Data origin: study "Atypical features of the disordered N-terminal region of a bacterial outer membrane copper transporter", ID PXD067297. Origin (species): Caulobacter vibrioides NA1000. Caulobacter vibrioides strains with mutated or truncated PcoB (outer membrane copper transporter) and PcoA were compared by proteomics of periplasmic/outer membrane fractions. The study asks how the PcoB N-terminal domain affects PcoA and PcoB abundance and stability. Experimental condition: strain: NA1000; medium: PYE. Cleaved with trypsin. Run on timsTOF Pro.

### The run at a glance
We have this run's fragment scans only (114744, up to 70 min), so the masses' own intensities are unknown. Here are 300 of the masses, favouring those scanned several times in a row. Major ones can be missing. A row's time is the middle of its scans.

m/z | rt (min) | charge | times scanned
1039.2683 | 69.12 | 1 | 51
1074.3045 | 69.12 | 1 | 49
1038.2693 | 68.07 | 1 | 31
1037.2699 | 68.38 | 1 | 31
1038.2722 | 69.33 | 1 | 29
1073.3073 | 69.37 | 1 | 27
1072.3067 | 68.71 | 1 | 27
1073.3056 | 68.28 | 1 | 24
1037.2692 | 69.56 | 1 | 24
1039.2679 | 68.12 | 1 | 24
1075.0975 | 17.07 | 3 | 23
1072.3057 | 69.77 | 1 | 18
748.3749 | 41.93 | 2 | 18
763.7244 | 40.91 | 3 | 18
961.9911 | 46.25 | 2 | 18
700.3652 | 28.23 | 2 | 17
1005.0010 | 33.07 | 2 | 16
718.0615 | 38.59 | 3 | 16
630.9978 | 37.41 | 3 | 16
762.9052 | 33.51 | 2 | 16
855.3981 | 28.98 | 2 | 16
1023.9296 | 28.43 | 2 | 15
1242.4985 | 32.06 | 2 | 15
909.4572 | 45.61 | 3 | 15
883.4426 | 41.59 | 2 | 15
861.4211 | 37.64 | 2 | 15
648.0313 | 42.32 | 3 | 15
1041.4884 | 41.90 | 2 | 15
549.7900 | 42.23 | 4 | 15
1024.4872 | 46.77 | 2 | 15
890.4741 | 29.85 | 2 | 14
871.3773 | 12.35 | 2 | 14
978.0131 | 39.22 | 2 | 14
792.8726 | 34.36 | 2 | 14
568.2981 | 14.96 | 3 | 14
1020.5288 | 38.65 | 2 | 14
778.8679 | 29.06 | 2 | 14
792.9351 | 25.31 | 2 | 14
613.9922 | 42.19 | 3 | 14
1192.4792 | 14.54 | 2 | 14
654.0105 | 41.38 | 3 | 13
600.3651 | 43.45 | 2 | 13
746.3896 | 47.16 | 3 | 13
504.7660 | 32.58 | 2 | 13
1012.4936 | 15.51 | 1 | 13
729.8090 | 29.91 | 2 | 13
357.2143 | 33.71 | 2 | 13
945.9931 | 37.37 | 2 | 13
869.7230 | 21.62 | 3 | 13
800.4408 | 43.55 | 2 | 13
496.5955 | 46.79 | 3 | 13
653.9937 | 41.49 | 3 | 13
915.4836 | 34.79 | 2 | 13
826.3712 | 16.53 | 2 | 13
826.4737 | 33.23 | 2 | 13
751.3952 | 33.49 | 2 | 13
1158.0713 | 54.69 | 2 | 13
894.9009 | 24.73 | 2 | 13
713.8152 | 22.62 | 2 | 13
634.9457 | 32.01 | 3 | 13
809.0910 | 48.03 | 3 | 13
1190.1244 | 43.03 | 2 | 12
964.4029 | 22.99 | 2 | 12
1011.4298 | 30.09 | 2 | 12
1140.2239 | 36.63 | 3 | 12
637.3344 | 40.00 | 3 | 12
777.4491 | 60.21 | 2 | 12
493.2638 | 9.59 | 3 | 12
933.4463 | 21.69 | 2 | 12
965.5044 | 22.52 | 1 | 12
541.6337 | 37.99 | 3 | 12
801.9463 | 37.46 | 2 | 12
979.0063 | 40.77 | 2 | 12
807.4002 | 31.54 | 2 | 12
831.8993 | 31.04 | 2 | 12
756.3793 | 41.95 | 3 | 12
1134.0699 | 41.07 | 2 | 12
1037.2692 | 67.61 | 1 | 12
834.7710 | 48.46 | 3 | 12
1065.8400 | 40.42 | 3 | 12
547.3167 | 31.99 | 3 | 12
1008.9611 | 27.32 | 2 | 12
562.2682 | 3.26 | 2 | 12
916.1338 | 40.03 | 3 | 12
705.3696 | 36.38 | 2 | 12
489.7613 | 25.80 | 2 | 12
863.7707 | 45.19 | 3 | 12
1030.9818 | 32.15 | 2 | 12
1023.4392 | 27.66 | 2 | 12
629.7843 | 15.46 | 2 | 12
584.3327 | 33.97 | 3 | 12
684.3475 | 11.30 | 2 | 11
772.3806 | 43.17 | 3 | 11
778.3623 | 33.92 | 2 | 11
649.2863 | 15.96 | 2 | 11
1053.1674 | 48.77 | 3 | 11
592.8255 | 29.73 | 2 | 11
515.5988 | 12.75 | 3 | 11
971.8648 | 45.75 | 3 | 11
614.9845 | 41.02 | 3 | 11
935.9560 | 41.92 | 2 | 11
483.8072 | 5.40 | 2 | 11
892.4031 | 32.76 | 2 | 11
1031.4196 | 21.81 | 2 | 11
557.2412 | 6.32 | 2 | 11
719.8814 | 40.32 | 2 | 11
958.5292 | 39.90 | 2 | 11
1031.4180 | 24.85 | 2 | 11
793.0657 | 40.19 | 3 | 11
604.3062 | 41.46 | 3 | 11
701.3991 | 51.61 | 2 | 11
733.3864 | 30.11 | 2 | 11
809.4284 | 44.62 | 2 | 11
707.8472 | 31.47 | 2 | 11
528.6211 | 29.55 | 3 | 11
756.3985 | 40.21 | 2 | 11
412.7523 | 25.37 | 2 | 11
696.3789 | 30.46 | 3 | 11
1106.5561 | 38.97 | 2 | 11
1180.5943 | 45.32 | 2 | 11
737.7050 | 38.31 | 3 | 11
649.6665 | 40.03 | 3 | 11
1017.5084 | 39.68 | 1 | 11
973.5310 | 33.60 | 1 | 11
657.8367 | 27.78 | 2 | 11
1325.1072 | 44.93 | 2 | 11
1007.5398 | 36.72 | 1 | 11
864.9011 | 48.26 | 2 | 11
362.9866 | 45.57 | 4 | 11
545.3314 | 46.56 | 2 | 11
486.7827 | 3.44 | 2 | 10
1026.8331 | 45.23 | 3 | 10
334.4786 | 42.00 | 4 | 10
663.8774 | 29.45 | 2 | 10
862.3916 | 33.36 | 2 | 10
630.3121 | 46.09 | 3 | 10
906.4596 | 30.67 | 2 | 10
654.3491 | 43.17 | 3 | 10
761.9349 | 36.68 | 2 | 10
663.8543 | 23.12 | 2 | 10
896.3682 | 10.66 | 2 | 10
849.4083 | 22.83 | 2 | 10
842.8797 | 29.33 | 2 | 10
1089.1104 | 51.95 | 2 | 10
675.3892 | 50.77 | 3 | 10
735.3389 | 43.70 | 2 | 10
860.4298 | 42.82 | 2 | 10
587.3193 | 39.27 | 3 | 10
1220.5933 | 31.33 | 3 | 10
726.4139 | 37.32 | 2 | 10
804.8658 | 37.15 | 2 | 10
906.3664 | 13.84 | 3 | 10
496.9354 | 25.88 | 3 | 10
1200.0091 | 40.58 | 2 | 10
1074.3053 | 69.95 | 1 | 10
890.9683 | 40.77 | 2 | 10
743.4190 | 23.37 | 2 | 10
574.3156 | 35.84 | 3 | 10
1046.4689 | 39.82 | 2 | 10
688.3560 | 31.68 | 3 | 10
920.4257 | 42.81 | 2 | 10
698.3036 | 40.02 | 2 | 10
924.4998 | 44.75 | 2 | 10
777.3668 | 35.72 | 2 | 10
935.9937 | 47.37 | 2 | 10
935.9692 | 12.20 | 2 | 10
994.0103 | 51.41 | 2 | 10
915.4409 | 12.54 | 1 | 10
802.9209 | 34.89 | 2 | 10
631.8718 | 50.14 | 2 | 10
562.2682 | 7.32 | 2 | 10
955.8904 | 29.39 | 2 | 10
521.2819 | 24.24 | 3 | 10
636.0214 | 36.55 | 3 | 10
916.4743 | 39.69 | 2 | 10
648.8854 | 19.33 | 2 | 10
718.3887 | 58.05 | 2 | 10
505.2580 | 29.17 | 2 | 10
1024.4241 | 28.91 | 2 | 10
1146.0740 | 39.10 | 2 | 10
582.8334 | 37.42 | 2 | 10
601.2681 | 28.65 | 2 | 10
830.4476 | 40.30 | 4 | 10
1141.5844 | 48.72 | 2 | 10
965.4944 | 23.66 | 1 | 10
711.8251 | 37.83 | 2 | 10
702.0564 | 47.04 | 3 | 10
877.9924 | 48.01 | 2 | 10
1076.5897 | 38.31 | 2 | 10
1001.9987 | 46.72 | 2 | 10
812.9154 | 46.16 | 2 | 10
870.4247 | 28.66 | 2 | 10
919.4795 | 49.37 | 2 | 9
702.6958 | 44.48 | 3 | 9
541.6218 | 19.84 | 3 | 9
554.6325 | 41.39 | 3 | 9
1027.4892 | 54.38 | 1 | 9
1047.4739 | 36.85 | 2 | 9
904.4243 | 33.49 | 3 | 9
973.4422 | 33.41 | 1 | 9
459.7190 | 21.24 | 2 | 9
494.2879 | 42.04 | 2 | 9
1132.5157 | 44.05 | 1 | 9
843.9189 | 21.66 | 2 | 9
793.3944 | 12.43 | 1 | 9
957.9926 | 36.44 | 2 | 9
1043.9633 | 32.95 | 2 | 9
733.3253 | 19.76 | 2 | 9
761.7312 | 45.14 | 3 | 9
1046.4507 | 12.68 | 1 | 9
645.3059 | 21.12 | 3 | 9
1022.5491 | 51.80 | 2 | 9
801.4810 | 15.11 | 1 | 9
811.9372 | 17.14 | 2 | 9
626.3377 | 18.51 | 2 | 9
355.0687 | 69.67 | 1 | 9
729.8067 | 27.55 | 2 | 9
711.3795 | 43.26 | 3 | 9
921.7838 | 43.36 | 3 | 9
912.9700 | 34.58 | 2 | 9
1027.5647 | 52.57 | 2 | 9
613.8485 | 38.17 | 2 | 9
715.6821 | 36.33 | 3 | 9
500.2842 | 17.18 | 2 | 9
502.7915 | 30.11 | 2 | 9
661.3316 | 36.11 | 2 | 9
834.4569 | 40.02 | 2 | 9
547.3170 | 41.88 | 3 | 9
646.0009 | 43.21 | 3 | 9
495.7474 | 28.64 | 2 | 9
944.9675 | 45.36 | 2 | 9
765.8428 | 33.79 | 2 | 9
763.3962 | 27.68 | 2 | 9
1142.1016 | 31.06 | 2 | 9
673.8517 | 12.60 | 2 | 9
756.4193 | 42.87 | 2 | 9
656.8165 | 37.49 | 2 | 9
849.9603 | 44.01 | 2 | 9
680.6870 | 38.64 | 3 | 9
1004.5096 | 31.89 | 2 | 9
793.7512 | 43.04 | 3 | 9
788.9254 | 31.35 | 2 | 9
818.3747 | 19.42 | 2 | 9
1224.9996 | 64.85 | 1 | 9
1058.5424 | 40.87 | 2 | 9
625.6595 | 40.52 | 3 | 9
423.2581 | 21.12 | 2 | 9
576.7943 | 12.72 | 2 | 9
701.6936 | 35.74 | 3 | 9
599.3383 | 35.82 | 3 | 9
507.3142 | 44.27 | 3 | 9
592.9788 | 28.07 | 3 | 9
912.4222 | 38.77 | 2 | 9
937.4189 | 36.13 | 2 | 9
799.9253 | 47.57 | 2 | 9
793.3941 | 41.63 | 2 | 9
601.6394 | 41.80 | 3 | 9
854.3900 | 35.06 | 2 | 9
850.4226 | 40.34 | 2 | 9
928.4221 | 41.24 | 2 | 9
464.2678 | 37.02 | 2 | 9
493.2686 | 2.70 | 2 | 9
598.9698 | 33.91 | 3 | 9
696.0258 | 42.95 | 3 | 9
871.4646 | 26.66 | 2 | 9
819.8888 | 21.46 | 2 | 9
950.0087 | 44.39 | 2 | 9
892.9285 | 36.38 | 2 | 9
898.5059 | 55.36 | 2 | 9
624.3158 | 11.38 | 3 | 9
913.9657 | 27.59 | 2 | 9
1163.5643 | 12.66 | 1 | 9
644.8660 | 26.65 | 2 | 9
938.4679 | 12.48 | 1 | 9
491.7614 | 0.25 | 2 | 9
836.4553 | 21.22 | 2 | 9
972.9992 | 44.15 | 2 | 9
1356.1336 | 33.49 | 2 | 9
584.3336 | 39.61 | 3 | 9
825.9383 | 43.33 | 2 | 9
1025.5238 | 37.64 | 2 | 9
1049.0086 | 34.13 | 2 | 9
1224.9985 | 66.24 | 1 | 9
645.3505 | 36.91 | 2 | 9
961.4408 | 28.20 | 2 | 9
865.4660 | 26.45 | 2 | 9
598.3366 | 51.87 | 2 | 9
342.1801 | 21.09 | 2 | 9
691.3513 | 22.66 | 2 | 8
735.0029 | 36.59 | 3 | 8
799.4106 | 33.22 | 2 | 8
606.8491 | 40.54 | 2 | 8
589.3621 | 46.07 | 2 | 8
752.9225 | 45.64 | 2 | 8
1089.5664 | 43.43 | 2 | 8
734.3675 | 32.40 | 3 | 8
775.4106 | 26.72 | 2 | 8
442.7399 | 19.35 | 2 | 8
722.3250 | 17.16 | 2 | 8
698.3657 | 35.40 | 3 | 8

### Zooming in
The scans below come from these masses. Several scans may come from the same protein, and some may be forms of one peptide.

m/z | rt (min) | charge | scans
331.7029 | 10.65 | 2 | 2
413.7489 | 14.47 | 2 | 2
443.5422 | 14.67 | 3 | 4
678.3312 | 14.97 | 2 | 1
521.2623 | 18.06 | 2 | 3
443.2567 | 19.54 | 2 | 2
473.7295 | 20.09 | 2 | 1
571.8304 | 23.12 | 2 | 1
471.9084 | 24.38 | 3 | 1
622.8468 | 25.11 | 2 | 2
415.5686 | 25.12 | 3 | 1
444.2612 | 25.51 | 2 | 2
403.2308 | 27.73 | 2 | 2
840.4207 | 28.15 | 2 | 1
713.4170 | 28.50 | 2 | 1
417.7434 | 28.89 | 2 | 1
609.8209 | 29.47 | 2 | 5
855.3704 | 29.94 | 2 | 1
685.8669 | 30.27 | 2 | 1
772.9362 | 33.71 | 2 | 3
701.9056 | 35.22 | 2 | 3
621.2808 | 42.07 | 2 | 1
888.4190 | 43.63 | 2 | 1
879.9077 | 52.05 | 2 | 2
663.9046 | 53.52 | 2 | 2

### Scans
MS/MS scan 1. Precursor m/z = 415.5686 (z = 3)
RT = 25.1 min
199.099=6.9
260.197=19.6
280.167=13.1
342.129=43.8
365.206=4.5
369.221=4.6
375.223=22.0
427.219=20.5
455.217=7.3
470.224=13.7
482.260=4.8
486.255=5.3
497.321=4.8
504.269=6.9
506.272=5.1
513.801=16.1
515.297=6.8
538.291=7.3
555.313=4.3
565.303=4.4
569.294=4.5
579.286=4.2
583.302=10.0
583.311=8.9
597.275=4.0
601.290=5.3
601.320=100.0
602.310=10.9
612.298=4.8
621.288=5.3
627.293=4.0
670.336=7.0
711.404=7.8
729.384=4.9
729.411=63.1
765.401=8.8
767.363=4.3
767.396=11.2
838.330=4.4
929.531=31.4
Suggested sequence: FAPTVKPEDLK
Confidence: 99%
Not ruled out: nothing close
From: Glutathione peroxidase (CCNA_01804, A0A0H3C8V1)
Ions assigned: 260.20 y2, 342.13 int PED, 365.21 y6++, 375.22 y3, 427.22 b8-NH3++, 455.22 int PEDL, 470.22 int KPED, 486.26 y4-H2O, 504.27 y4, 513.80 y9++, 583.31 y5-H2O, 601.32 y5, 711.40 y6-H2O, 729.41 y6, 929.53 y8

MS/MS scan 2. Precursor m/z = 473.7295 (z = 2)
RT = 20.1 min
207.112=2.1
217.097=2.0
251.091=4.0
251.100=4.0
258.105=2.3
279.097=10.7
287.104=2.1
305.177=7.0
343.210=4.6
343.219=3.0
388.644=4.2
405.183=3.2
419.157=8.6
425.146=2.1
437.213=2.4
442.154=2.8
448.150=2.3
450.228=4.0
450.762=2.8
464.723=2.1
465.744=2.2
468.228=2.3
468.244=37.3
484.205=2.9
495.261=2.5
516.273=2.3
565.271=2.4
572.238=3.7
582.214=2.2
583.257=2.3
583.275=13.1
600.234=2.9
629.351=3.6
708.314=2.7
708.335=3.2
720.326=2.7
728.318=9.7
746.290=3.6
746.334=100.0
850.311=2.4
Suggested sequence: SIYDYSAK
Confidence: 99%
Not ruled out: nothing close
From: Glutathione peroxidase (CCNA_01804, A0A0H3C8V1)
Ions assigned: 279.10 int YD, 305.18 y3, 450.23 y4-H2O, 464.72 p-H2O++, 468.24 y4, 565.27 y5-H2O, 583.28 y5, 728.32 y6-H2O, 746.33 y6

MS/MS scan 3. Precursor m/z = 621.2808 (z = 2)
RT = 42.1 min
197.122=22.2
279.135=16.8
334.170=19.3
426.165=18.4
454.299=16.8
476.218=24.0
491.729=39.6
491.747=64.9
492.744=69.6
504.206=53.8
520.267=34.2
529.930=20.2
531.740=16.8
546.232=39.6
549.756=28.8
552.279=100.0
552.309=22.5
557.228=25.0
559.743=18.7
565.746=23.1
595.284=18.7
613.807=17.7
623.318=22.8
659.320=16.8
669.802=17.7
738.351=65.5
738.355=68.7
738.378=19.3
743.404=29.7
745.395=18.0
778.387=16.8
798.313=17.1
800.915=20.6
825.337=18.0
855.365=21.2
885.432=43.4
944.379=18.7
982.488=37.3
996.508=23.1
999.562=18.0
Suggested sequence: SGDPFWDYVR
Confidence: 90%
Not ruled out: nothing close
From: Pyridine nucleotide-disulfide oxidoreductase (CCNA_01598, A0A0H3C8H6)
Ions assigned: 476.22 a5, 491.75 y7++, 504.21 b5, 552.28 y4, 738.36 y5, 885.43 y6, 982.49 y7

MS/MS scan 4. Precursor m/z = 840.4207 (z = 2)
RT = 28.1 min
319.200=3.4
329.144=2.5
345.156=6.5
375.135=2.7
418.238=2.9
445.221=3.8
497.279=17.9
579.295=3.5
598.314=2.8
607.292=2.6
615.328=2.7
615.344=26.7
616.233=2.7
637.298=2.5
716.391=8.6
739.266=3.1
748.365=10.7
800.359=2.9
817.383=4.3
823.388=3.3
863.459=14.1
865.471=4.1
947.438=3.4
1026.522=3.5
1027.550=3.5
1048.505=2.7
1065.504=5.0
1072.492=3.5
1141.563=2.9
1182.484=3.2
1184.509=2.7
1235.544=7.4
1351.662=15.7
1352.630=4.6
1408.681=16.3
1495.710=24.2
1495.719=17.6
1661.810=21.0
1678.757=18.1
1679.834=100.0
Suggested sequence: IASGPNNYFTPAQTAK
Confidence: 99%
Not ruled out: nothing close
From: Imidazolonepropionase-related amidohydrolase (CCNA_00302, A0A0H3C5L3)
Ions assigned: 319.20 y3, 598.31 y6-NH3, 615.34 y6, 637.30 b7-NH3, 716.39 y7, 748.37 y14++, 800.36 b8-NH3, 817.38 b8, 863.46 y8, 947.44 b9-NH3, 1026.52 y9, 1065.50 b10, 1351.66 y12, 1408.68 y13, 1495.72 y14, 1679.83 p

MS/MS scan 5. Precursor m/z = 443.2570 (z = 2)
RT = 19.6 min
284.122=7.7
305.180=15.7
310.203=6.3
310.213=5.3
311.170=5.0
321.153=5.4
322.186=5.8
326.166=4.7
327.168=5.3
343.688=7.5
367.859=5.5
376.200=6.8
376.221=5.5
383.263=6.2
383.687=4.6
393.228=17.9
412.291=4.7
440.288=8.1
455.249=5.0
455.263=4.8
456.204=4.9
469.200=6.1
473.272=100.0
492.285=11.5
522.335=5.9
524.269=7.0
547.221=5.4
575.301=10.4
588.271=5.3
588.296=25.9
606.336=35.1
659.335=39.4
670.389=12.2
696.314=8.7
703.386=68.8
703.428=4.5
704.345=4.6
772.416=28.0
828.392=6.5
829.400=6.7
Suggested sequence: LLADPATGK
Confidence: 99%
Not ruled out: nothing close
From: Imidazolonepropionase-related amidohydrolase (CCNA_00302, A0A0H3C5L3)
Ions assigned: 284.12 int ADP, 305.18 y3, 327.17 int PATG, 376.22 y4, 455.26 y5-H2O, 473.27 y5, 492.29 b5-H2O, 588.30 y6, 659.34 y7, 772.42 y8

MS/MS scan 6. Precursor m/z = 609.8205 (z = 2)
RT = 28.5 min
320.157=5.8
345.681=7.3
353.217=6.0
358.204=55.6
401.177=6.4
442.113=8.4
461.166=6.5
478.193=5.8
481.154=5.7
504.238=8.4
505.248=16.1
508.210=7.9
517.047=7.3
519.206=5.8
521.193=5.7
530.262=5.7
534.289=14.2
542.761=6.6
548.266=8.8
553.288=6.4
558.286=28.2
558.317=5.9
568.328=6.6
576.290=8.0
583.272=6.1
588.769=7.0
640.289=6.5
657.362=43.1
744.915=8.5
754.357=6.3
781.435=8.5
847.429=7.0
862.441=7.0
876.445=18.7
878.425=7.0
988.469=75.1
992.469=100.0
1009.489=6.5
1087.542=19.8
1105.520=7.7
Suggested sequence: ILDGYVAEPGGK
Confidence: 90%
Not ruled out: nothing close
From: Imidazolonepropionase-related amidohydrolase (CCNA_00302, A0A0H3C5L3)
Ions assigned: 358.20 y4, 553.29 y11++, 558.29 y6, 657.36 y7, 992.47 y10, 1087.54 y11-H2O

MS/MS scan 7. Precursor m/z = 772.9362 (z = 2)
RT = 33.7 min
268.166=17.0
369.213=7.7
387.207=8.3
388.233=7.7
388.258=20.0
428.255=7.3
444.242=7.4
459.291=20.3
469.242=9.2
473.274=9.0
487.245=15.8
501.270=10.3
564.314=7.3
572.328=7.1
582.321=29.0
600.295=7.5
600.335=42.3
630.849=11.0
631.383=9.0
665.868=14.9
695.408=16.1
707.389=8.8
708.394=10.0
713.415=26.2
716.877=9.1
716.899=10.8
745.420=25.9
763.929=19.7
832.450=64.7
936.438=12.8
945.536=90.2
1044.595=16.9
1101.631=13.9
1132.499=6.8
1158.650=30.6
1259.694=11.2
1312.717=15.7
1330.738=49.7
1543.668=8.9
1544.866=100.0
Suggested sequence: ITATGGVLSNTAAGLAK
Confidence: 99%
Not ruled out: nothing close
From: Imidazolonepropionase-related amidohydrolase (CCNA_00302, A0A0H3C5L3)
Ions assigned: 268.17 b3-H2O, 369.21 b4-H2O, 388.26 y4, 444.24 b5, 459.29 y5, 473.27 y10++, 501.27 b6, 582.32 b7-H2O, 600.34 b7, 631.38 y7, 665.87 y15++, 695.41 b8-H2O, 707.39 y16-H2O++, 713.42 b8, 745.42 y8, 763.93 p-H2O++, 832.45 y9, 945.54 y10, 1044.60 y11, 1101.63 y12, 1158.65 y13, 1259.69 y14, 1312.72 y15-H2O, 1330.74 y15, 1544.87 p

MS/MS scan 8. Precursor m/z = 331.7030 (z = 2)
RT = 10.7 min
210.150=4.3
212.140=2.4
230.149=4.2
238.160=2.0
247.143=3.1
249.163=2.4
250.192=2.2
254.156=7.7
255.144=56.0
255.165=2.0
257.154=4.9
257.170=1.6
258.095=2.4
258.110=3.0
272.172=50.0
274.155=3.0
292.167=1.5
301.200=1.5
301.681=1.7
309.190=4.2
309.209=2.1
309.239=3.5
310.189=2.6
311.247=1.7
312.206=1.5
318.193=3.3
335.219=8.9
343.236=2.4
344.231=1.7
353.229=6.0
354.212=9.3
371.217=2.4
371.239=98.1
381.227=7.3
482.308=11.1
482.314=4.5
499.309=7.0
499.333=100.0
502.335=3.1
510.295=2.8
Suggested sequence: no reliable match

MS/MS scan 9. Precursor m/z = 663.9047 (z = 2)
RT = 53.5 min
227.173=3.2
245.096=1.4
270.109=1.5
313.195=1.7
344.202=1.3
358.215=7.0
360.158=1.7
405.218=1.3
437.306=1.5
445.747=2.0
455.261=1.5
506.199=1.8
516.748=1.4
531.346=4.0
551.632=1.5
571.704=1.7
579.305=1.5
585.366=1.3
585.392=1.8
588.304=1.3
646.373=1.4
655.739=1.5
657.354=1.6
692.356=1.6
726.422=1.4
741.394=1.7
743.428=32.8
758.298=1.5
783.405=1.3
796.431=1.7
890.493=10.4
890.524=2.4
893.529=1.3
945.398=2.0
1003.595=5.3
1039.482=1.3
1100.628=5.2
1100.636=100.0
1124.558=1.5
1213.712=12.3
Suggested sequence: no confident match

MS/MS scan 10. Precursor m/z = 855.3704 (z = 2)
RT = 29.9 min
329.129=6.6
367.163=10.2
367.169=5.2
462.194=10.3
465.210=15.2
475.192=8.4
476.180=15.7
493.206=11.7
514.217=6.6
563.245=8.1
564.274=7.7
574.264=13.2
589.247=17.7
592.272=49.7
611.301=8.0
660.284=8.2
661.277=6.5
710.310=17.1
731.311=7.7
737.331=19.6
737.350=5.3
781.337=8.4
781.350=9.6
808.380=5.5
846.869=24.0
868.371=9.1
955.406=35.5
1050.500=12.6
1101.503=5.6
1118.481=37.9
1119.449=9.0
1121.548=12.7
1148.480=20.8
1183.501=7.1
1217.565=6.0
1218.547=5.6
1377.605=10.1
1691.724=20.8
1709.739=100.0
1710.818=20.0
Suggested sequence: TGNGYVYSSAFTDDGR
Confidence: 99%
Not ruled out: nothing close
From: Pyridine nucleotide-disulfide oxidoreductase (CCNA_01598, A0A0H3C8H6)
Ions assigned: 462.19 y4, 465.21 a5, 475.19 b5-H2O, 476.18 b5-NH3, 493.21 b5, 563.25 y5, 574.26 b6-H2O, 592.27 b6, 710.31 y6, 737.33 b7-H2O, 781.35 y7, 846.87 p-NH3++, 868.37 y8, 955.41 y9, 1118.48 y10, 1217.57 y11, 1709.74 p
Likely co-fragmented peptide: ELAPEAPAAEAAPESAEG [z=2] - 589.25 y6, 611.30 b6, 660.28 y7, 1121.55 b12

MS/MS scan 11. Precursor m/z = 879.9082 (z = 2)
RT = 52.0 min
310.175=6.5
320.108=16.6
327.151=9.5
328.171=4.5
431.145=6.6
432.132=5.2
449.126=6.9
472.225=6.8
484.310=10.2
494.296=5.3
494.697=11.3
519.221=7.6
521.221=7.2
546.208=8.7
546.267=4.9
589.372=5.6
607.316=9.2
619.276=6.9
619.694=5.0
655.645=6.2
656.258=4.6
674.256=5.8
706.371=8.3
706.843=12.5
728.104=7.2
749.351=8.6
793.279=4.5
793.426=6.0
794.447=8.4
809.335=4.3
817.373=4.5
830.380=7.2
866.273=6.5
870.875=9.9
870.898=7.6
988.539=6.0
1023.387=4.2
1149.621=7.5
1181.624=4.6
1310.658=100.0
Suggested sequence: C(+39.99)GFTPQYEGLEALYK
Confidence: 65%
Not ruled out: none of these (35%)
From: Glutathione peroxidase (CCNA_01804, A0A0H3C8V1), if the peptide is right
Ions assigned: 310.18 y2, 320.11 a3, 431.15 b4-H2O, 494.30 y4, 546.21 b5, 607.32 y10++, 656.26 b6-H2O, 674.26 b6, 706.37 y12++, 870.90 p-H2O++, 1023.39 b9, 1310.66 y11

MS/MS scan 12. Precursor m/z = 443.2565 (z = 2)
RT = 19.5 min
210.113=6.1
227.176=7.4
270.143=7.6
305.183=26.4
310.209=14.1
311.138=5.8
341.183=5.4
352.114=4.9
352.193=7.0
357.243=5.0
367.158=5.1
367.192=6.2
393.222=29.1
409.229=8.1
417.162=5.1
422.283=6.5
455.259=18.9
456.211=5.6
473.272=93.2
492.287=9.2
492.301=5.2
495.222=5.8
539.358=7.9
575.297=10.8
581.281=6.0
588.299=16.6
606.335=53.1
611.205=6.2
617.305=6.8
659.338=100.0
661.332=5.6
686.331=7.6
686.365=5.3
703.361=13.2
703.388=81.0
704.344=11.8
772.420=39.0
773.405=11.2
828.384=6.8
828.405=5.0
The same precursor as scan 5 and at about the same time. The peaks in common include scan 5's y3, y5, y6, y7 and y8.
Suggested sequence: LLADPATGK
Confidence: 99%
Not ruled out: nothing close
From: Imidazolonepropionase-related amidohydrolase (CCNA_00302, A0A0H3C5L3)
Ions assigned: 227.18 b2, 305.18 y3, 455.26 y5-H2O, 473.27 y5, 492.29 b5-H2O, 588.30 y6, 659.34 y7, 772.42 y8

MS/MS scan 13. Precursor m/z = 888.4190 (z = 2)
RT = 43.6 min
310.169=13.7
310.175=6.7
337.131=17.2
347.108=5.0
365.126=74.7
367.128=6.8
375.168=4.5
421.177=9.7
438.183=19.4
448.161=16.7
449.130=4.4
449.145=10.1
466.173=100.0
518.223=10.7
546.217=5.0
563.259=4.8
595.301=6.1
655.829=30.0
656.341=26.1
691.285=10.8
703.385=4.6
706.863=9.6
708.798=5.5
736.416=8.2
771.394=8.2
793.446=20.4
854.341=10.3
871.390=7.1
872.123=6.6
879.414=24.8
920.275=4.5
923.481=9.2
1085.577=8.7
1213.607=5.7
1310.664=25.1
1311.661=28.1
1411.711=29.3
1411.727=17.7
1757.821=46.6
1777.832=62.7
Suggested sequence: C(+57.02)GFTPQYEGLEALYK
Confidence: 99%
Not ruled out: nothing close
From: Glutathione peroxidase (CCNA_01804, A0A0H3C8V1)
Ions assigned: 310.18 y2, 337.13 a3, 365.13 b3, 438.18 a4, 448.16 b4-H2O, 466.17 b4, 518.22 int PQYE, 655.83 y11++, 691.29 b6, 736.42 y6, 771.39 y13-NH3++, 793.45 y7, 854.34 b7, 879.41 p-H2O++, 1213.61 y10, 1310.66 y11, 1311.66 y11 13C, 1411.71 y12

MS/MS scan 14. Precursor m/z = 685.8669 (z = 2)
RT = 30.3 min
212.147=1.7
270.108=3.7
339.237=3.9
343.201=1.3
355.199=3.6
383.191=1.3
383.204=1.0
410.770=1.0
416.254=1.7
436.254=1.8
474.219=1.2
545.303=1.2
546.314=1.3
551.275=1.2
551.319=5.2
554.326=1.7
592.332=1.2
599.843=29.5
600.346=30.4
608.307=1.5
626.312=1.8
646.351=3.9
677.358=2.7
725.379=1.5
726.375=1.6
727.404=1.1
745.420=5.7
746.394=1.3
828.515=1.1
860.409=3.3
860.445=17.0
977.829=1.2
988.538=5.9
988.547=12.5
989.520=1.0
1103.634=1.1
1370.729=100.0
Suggested sequence: GDPLKDVTELQR
Confidence: 99%
Not ruled out: nothing close
From: Imidazolonepropionase-related amidohydrolase (CCNA_00302, A0A0H3C5L3)
Ions assigned: 270.11 b3, 339.24 int PLK, 355.20 a4, 383.19 b4, 545.30 y4, 551.32 y9++, 599.84 y10++, 600.35 y10++ 13C, 608.31 b6-H2O, 626.31 b6, 646.35 y5, 677.36 p-NH3++, 725.38 b7, 727.40 y6-H2O, 745.42 y6, 860.45 y7, 988.54 y8, 1370.73 p

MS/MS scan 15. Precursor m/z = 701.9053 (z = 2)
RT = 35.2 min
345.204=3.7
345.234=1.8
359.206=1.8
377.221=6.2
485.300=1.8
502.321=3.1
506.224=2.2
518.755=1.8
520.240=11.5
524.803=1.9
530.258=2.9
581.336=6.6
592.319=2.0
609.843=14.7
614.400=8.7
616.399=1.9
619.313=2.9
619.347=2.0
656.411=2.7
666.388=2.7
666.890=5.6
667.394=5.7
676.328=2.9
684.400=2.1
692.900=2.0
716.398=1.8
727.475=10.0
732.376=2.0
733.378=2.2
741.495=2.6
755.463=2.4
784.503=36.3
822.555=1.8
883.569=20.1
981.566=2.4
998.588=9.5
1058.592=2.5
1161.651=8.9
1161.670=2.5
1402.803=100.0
Suggested sequence: ALGYDVGLLRPTK
Confidence: 99%
Not ruled out: nothing close
From: Outer membrane lipoprotein Blc (CCNA_03592, A0A0H3CCL7)
Ions assigned: 520.24 b5, 581.34 y10++, 609.84 y11++, 614.40 y5, 619.31 b6, 666.39 y12++, 676.33 b7, 692.90 p-H2O++, 727.48 y6, 784.50 y7, 883.57 y8, 981.57 y9-NH3, 998.59 y9, 1058.59 b10, 1161.67 y10, 1402.80 p

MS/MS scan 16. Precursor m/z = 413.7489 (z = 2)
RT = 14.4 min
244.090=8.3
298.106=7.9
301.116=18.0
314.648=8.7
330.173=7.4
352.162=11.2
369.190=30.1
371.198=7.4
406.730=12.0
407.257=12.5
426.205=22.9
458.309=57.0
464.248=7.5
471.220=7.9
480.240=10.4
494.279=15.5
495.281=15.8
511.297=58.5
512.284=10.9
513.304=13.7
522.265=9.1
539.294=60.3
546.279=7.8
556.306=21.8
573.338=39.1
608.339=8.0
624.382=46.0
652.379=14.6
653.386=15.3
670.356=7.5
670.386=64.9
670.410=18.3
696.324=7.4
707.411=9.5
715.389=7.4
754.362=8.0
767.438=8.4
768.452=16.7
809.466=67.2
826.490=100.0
Suggested sequence: RPDGLIR
Confidence: 98%
Not ruled out: nothing close
From: Outer membrane lipoprotein Blc (CCNA_03592, A0A0H3CCL7)
Ions assigned: 352.16 b3-NH3, 369.19 b3, 426.21 b4, 458.31 y4, 511.30 a5, 522.27 b5-NH3, 539.29 b5, 556.31 y5-NH3, 573.34 y5, 624.38 a6, 652.38 b6, 670.39 y6, 826.49 p

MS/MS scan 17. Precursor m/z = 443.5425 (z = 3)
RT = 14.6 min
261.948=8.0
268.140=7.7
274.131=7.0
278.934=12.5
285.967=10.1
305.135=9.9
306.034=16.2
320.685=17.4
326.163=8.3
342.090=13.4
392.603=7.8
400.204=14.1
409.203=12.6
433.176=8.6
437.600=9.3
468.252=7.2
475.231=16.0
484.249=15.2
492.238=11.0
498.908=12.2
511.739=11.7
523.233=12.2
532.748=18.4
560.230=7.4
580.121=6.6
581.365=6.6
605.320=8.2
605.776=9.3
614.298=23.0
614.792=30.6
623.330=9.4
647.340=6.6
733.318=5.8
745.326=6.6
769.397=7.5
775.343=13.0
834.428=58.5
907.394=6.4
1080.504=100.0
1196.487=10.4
Suggested sequence: TFMDGHRPPDR
Confidence: 99%
Not ruled out: nothing close
From: Gluconate 2-dehydrogenase/glyoxylate reductase/hydroxypyruvate reductase (CCNA_03838, A0A0H3CE75)
Ions assigned: 320.69 y5++, 409.20 y7-NH3++, 475.23 y8++, 484.25 y4, 511.74 b9-NH3++, 605.78 y10-NH3++, 614.30 y10++, 623.33 y5-NH3, 834.43 y7, 1080.50 y9

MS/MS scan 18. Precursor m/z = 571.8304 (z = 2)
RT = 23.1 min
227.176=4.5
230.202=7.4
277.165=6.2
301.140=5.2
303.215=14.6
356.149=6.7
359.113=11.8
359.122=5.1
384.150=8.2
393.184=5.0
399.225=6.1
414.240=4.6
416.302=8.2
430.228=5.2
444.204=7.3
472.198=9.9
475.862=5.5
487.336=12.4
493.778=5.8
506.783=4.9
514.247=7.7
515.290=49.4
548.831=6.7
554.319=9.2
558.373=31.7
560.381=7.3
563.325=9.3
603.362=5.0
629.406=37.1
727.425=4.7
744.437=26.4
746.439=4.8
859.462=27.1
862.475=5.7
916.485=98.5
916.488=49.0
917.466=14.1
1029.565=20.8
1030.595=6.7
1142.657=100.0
Suggested sequence: LLGDDAAALKR
Confidence: 99%
Not ruled out: nothing close
From: Epoxyqueuosine reductase (queG, A0A0H3CD15)
Ions assigned: 227.18 b2, 303.22 y2, 359.12 int GDDA, 399.23 b4, 416.30 y3, 430.23 y8++, 487.34 y4, 506.78 y10-NH3++, 514.25 b5, 515.29 y10++, 558.37 y5, 563.33 p-NH3++, 629.41 y6, 744.44 y7, 859.46 y8, 916.49 y9, 1029.57 y10, 1142.66 p

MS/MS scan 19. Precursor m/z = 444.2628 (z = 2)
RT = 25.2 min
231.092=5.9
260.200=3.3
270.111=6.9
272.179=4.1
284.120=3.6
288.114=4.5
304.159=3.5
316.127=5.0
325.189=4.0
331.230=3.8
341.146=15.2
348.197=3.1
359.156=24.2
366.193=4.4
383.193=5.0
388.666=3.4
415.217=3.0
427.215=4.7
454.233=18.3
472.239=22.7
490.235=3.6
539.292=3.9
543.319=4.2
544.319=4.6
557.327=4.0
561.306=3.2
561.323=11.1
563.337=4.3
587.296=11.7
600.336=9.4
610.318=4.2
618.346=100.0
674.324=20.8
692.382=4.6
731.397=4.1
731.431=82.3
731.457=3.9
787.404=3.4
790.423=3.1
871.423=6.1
Suggested sequence: GVLGTEAIK
Confidence: 99%
Not ruled out: nothing close
From: Glutathione peroxidase (CCNA_01804, A0A0H3C8V1)
Ions assigned: 260.20 y2, 331.23 y3, 359.16 int GTEA, 415.22 int TEAI, 539.29 b6-H2O, 543.32 y5-H2O, 561.32 y5, 600.34 y6-H2O, 610.32 b7-H2O, 618.35 y6, 731.43 y7

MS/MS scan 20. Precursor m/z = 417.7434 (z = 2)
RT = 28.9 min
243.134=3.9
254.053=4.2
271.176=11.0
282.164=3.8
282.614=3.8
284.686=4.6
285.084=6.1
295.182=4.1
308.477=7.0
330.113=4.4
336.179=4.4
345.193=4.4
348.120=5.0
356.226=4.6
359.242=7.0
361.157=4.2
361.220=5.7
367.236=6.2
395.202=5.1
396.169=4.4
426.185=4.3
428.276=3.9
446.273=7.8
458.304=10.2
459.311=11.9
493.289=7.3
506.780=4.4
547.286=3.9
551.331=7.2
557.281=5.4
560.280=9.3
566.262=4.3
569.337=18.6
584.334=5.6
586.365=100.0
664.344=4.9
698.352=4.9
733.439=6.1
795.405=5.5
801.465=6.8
Suggested sequence: TFQVAIR
Confidence: 99%
Not ruled out: nothing close
From: Endonuclease (CCNA_00579, A0A0H3C426)
Ions assigned: 271.18 y2-NH3, 359.24 y3, 458.30 y4, 547.29 b5, 569.34 y5-NH3, 586.37 y5, 733.44 y6

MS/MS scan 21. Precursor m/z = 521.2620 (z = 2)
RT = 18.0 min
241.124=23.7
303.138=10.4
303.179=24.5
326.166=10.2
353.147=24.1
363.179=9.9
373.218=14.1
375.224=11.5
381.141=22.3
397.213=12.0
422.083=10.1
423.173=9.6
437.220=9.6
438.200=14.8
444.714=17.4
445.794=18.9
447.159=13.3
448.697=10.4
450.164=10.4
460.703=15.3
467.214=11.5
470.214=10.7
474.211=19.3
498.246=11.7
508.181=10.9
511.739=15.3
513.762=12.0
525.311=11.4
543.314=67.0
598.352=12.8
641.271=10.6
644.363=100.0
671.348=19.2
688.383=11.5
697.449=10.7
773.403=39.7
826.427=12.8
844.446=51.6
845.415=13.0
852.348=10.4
Suggested sequence: none found

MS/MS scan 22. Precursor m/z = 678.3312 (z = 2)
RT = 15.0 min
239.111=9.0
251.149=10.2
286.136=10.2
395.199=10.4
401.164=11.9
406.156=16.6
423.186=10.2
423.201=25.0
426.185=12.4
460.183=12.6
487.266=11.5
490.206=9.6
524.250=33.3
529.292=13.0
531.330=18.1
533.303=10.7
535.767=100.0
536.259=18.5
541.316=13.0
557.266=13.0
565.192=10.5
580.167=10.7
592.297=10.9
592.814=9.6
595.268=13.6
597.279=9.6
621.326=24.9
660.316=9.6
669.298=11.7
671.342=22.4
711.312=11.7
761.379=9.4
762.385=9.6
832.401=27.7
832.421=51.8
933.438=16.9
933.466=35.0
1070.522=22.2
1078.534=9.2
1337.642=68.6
Suggested sequence: DGLHTADDLKDR
Confidence: 99%
Not ruled out: nothing close
From: Endonuclease (CCNA_00579, A0A0H3C426)
Ions assigned: 251.15 int LH, 286.14 b3, 423.20 b4, 524.25 b5, 531.33 y4, 535.77 y9++, 592.30 y10++, 761.38 y6, 832.42 y7, 933.47 y8, 1070.52 y9

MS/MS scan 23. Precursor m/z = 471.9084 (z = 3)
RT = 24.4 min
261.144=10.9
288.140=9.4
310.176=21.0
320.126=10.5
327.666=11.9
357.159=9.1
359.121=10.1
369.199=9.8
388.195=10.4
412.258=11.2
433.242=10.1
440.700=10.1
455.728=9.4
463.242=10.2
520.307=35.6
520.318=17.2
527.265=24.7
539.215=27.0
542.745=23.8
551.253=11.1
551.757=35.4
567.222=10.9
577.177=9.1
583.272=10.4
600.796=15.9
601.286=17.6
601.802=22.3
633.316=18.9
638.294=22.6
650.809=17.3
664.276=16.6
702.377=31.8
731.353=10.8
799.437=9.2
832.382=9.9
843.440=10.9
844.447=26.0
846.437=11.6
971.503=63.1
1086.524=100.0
Suggested sequence: IDVN(+0.98)GADAHPLYK
Confidence: 85%
Not ruled out: none of these (15%)
From: Glutathione peroxidase (CCNA_01804, A0A0H3C8V1)
Ions assigned: 310.18 y2, 359.12 int N(+0.98)GAD, 520.32 y4, 650.81 y12++, 843.44 y7, 971.50 y9, 1086.52 y10

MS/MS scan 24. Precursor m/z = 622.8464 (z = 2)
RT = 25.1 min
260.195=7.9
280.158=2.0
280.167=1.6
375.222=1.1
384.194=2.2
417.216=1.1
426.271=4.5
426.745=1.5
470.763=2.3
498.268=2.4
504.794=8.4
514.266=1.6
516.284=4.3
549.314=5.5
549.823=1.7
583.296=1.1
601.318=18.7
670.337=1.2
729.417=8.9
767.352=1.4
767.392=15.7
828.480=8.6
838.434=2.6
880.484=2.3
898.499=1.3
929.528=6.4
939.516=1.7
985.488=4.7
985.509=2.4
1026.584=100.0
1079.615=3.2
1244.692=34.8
Same neutral mass as scan 1, at another charge and at about the same time. Shared peaks include scan 1's y2, y3, y5, y6 and y8.
Suggested sequence: FAPTVKPEDLK
Confidence: 99%
Not ruled out: nothing close
From: Glutathione peroxidase (CCNA_01804, A0A0H3C8V1)
Ions assigned: 260.20 y2, 375.22 y3, 417.22 b4, 426.27 int PTVK, 498.27 b5-H2O, 504.79 y9-H2O++, 516.28 b5, 549.31 y10++, 601.32 y5, 729.42 y6, 828.48 y7, 929.53 y8, 985.51 b9, 1026.58 y9, 1079.62 y10-H2O, 1244.69 p

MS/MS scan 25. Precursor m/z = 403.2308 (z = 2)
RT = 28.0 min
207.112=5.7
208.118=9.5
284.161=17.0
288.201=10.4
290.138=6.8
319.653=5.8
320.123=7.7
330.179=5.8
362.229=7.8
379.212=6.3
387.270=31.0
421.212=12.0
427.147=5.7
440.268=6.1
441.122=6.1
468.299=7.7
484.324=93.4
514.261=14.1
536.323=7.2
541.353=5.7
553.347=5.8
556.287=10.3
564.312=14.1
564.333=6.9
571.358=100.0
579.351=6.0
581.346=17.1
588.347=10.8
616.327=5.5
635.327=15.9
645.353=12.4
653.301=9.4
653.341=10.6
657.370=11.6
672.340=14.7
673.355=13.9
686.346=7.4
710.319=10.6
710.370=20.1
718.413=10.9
Suggested sequence: SFSPVLR
Confidence: 99%
Not ruled out: nothing close
From: Pyridine nucleotide-disulfide oxidoreductase (CCNA_01598, A0A0H3C8H6)
Ions assigned: 207.11 a2, 284.16 int SPV, 288.20 y2, 387.27 y3, 484.32 y4, 553.35 y5-H2O, 571.36 y5, 718.41 y6

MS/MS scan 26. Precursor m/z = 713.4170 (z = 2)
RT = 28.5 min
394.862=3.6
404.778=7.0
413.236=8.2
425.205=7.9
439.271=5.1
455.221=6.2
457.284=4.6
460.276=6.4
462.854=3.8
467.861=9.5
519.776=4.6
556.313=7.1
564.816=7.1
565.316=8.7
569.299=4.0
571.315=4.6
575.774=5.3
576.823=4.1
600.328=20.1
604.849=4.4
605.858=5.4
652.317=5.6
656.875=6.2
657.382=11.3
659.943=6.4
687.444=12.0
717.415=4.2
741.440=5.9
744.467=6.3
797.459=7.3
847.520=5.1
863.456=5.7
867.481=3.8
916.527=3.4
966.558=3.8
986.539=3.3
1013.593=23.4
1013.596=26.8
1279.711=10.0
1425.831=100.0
Suggested sequence: LLADPATGKVEIAK
Confidence: 99%
Not ruled out: nothing close
From: Imidazolonepropionase-related amidohydrolase (CCNA_00302, A0A0H3C5L3)
Ions assigned: 413.24 b4, 460.28 y4, 556.31 y11-NH3++, 564.82 y11++, 565.32 y11++ 13C, 600.33 y12++, 604.85 b12++, 656.88 y13++, 687.44 y6, 744.47 y7, 867.48 b9, 966.56 b10, 1013.60 y10, 1279.71 b13, 1425.83 p

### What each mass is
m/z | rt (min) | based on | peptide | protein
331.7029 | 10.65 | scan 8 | unassigned | -
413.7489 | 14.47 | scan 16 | RPDGLIR | Outer membrane lipoprotein Blc (A0A0H3CCL7)
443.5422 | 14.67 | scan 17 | TFMDGHRPPDR | Gluconate 2-dehydrogenase/glyoxylate reductase/hydroxypyruvate reductase (A0A0H3CE75)
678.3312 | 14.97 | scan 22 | DGLHTADDLKDR | Endonuclease (A0A0H3C426)
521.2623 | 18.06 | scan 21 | unassigned | -
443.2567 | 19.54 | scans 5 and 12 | LLADPATGK | Imidazolonepropionase-related amidohydrolase (A0A0H3C5L3)
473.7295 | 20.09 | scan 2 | SIYDYSAK | Glutathione peroxidase (A0A0H3C8V1)
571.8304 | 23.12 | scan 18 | LLGDDAAALKR | queG
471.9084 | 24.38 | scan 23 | IDVN(+0.98)GADAHPLYK | Glutathione peroxidase (A0A0H3C8V1)
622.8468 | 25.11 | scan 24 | FAPTVKPEDLK | Glutathione peroxidase (A0A0H3C8V1)
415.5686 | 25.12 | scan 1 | FAPTVKPEDLK | Glutathione peroxidase (A0A0H3C8V1)
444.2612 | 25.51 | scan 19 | GVLGTEAIK | Glutathione peroxidase (A0A0H3C8V1)
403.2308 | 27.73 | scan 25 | SFSPVLR | Pyridine nucleotide-disulfide oxidoreductase (A0A0H3C8H6)
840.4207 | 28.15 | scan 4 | IASGPNNYFTPAQTAK | Imidazolonepropionase-related amidohydrolase (A0A0H3C5L3)
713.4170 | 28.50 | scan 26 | LLADPATGKVEIAK | Imidazolonepropionase-related amidohydrolase (A0A0H3C5L3)
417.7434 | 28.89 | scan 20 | TFQVAIR | Endonuclease (A0A0H3C426)
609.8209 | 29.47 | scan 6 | ILDGYVAEPGGK | Imidazolonepropionase-related amidohydrolase (A0A0H3C5L3)
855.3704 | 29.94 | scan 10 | TGNGYVYSSAFTDDGR | Pyridine nucleotide-disulfide oxidoreductase (A0A0H3C8H6)
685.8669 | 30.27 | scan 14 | GDPLKDVTELQR | Imidazolonepropionase-related amidohydrolase (A0A0H3C5L3)
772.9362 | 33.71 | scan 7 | ITATGGVLSNTAAGLAK | Imidazolonepropionase-related amidohydrolase (A0A0H3C5L3)
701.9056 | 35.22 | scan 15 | ALGYDVGLLRPTK | Outer membrane lipoprotein Blc (A0A0H3CCL7)
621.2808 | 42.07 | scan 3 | SGDPFWDYVR | Pyridine nucleotide-disulfide oxidoreductase (A0A0H3C8H6)
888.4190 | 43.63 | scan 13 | C(+57.02)GFTPQYEGLEALYK | Glutathione peroxidase (A0A0H3C8V1)
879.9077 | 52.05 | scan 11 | C(+39.99)GFTPQYEGLEALYK (uncertain) | Glutathione peroxidase (A0A0H3C8V1), if the peptide is right
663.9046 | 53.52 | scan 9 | unassigned | -

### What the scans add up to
- Scans 1, 2, 13, 19, 23 and 24: 5 peptides of Glutathione peroxidase (CCNA_01804, A0A0H3C8V1). These scans cover residues 4-11, 37-51, 97-109, 117-125 and 143-153 of its 160 residues. Scan 11 may belong here too.
- Scans 3, 10 and 25: 3 peptides of Pyridine nucleotide-disulfide oxidoreductase (CCNA_01598, A0A0H3C8H6). These scans cover residues 278-293, 364-370 and 398-407 of its 503 residues.
- Scans 4, 5, 6, 7, 12, 14 and 26: 6 peptides of Imidazolonepropionase-related amidohydrolase (CCNA_00302, A0A0H3C5L3). These scans cover residues 34-47, 59-70, 212-228, 304-319 and 406-417 of its 429 residues.
- Scans 15 and 16: 2 peptides of Outer membrane lipoprotein Blc (CCNA_03592, A0A0H3CCL7). These scans cover residues 71-77 and 165-177 of its 181 residues.
- Scans 20 and 22: 2 peptides of Endonuclease (CCNA_00579, A0A0H3C426). These scans cover residues 291-302 and 546-552 of its 599 residues.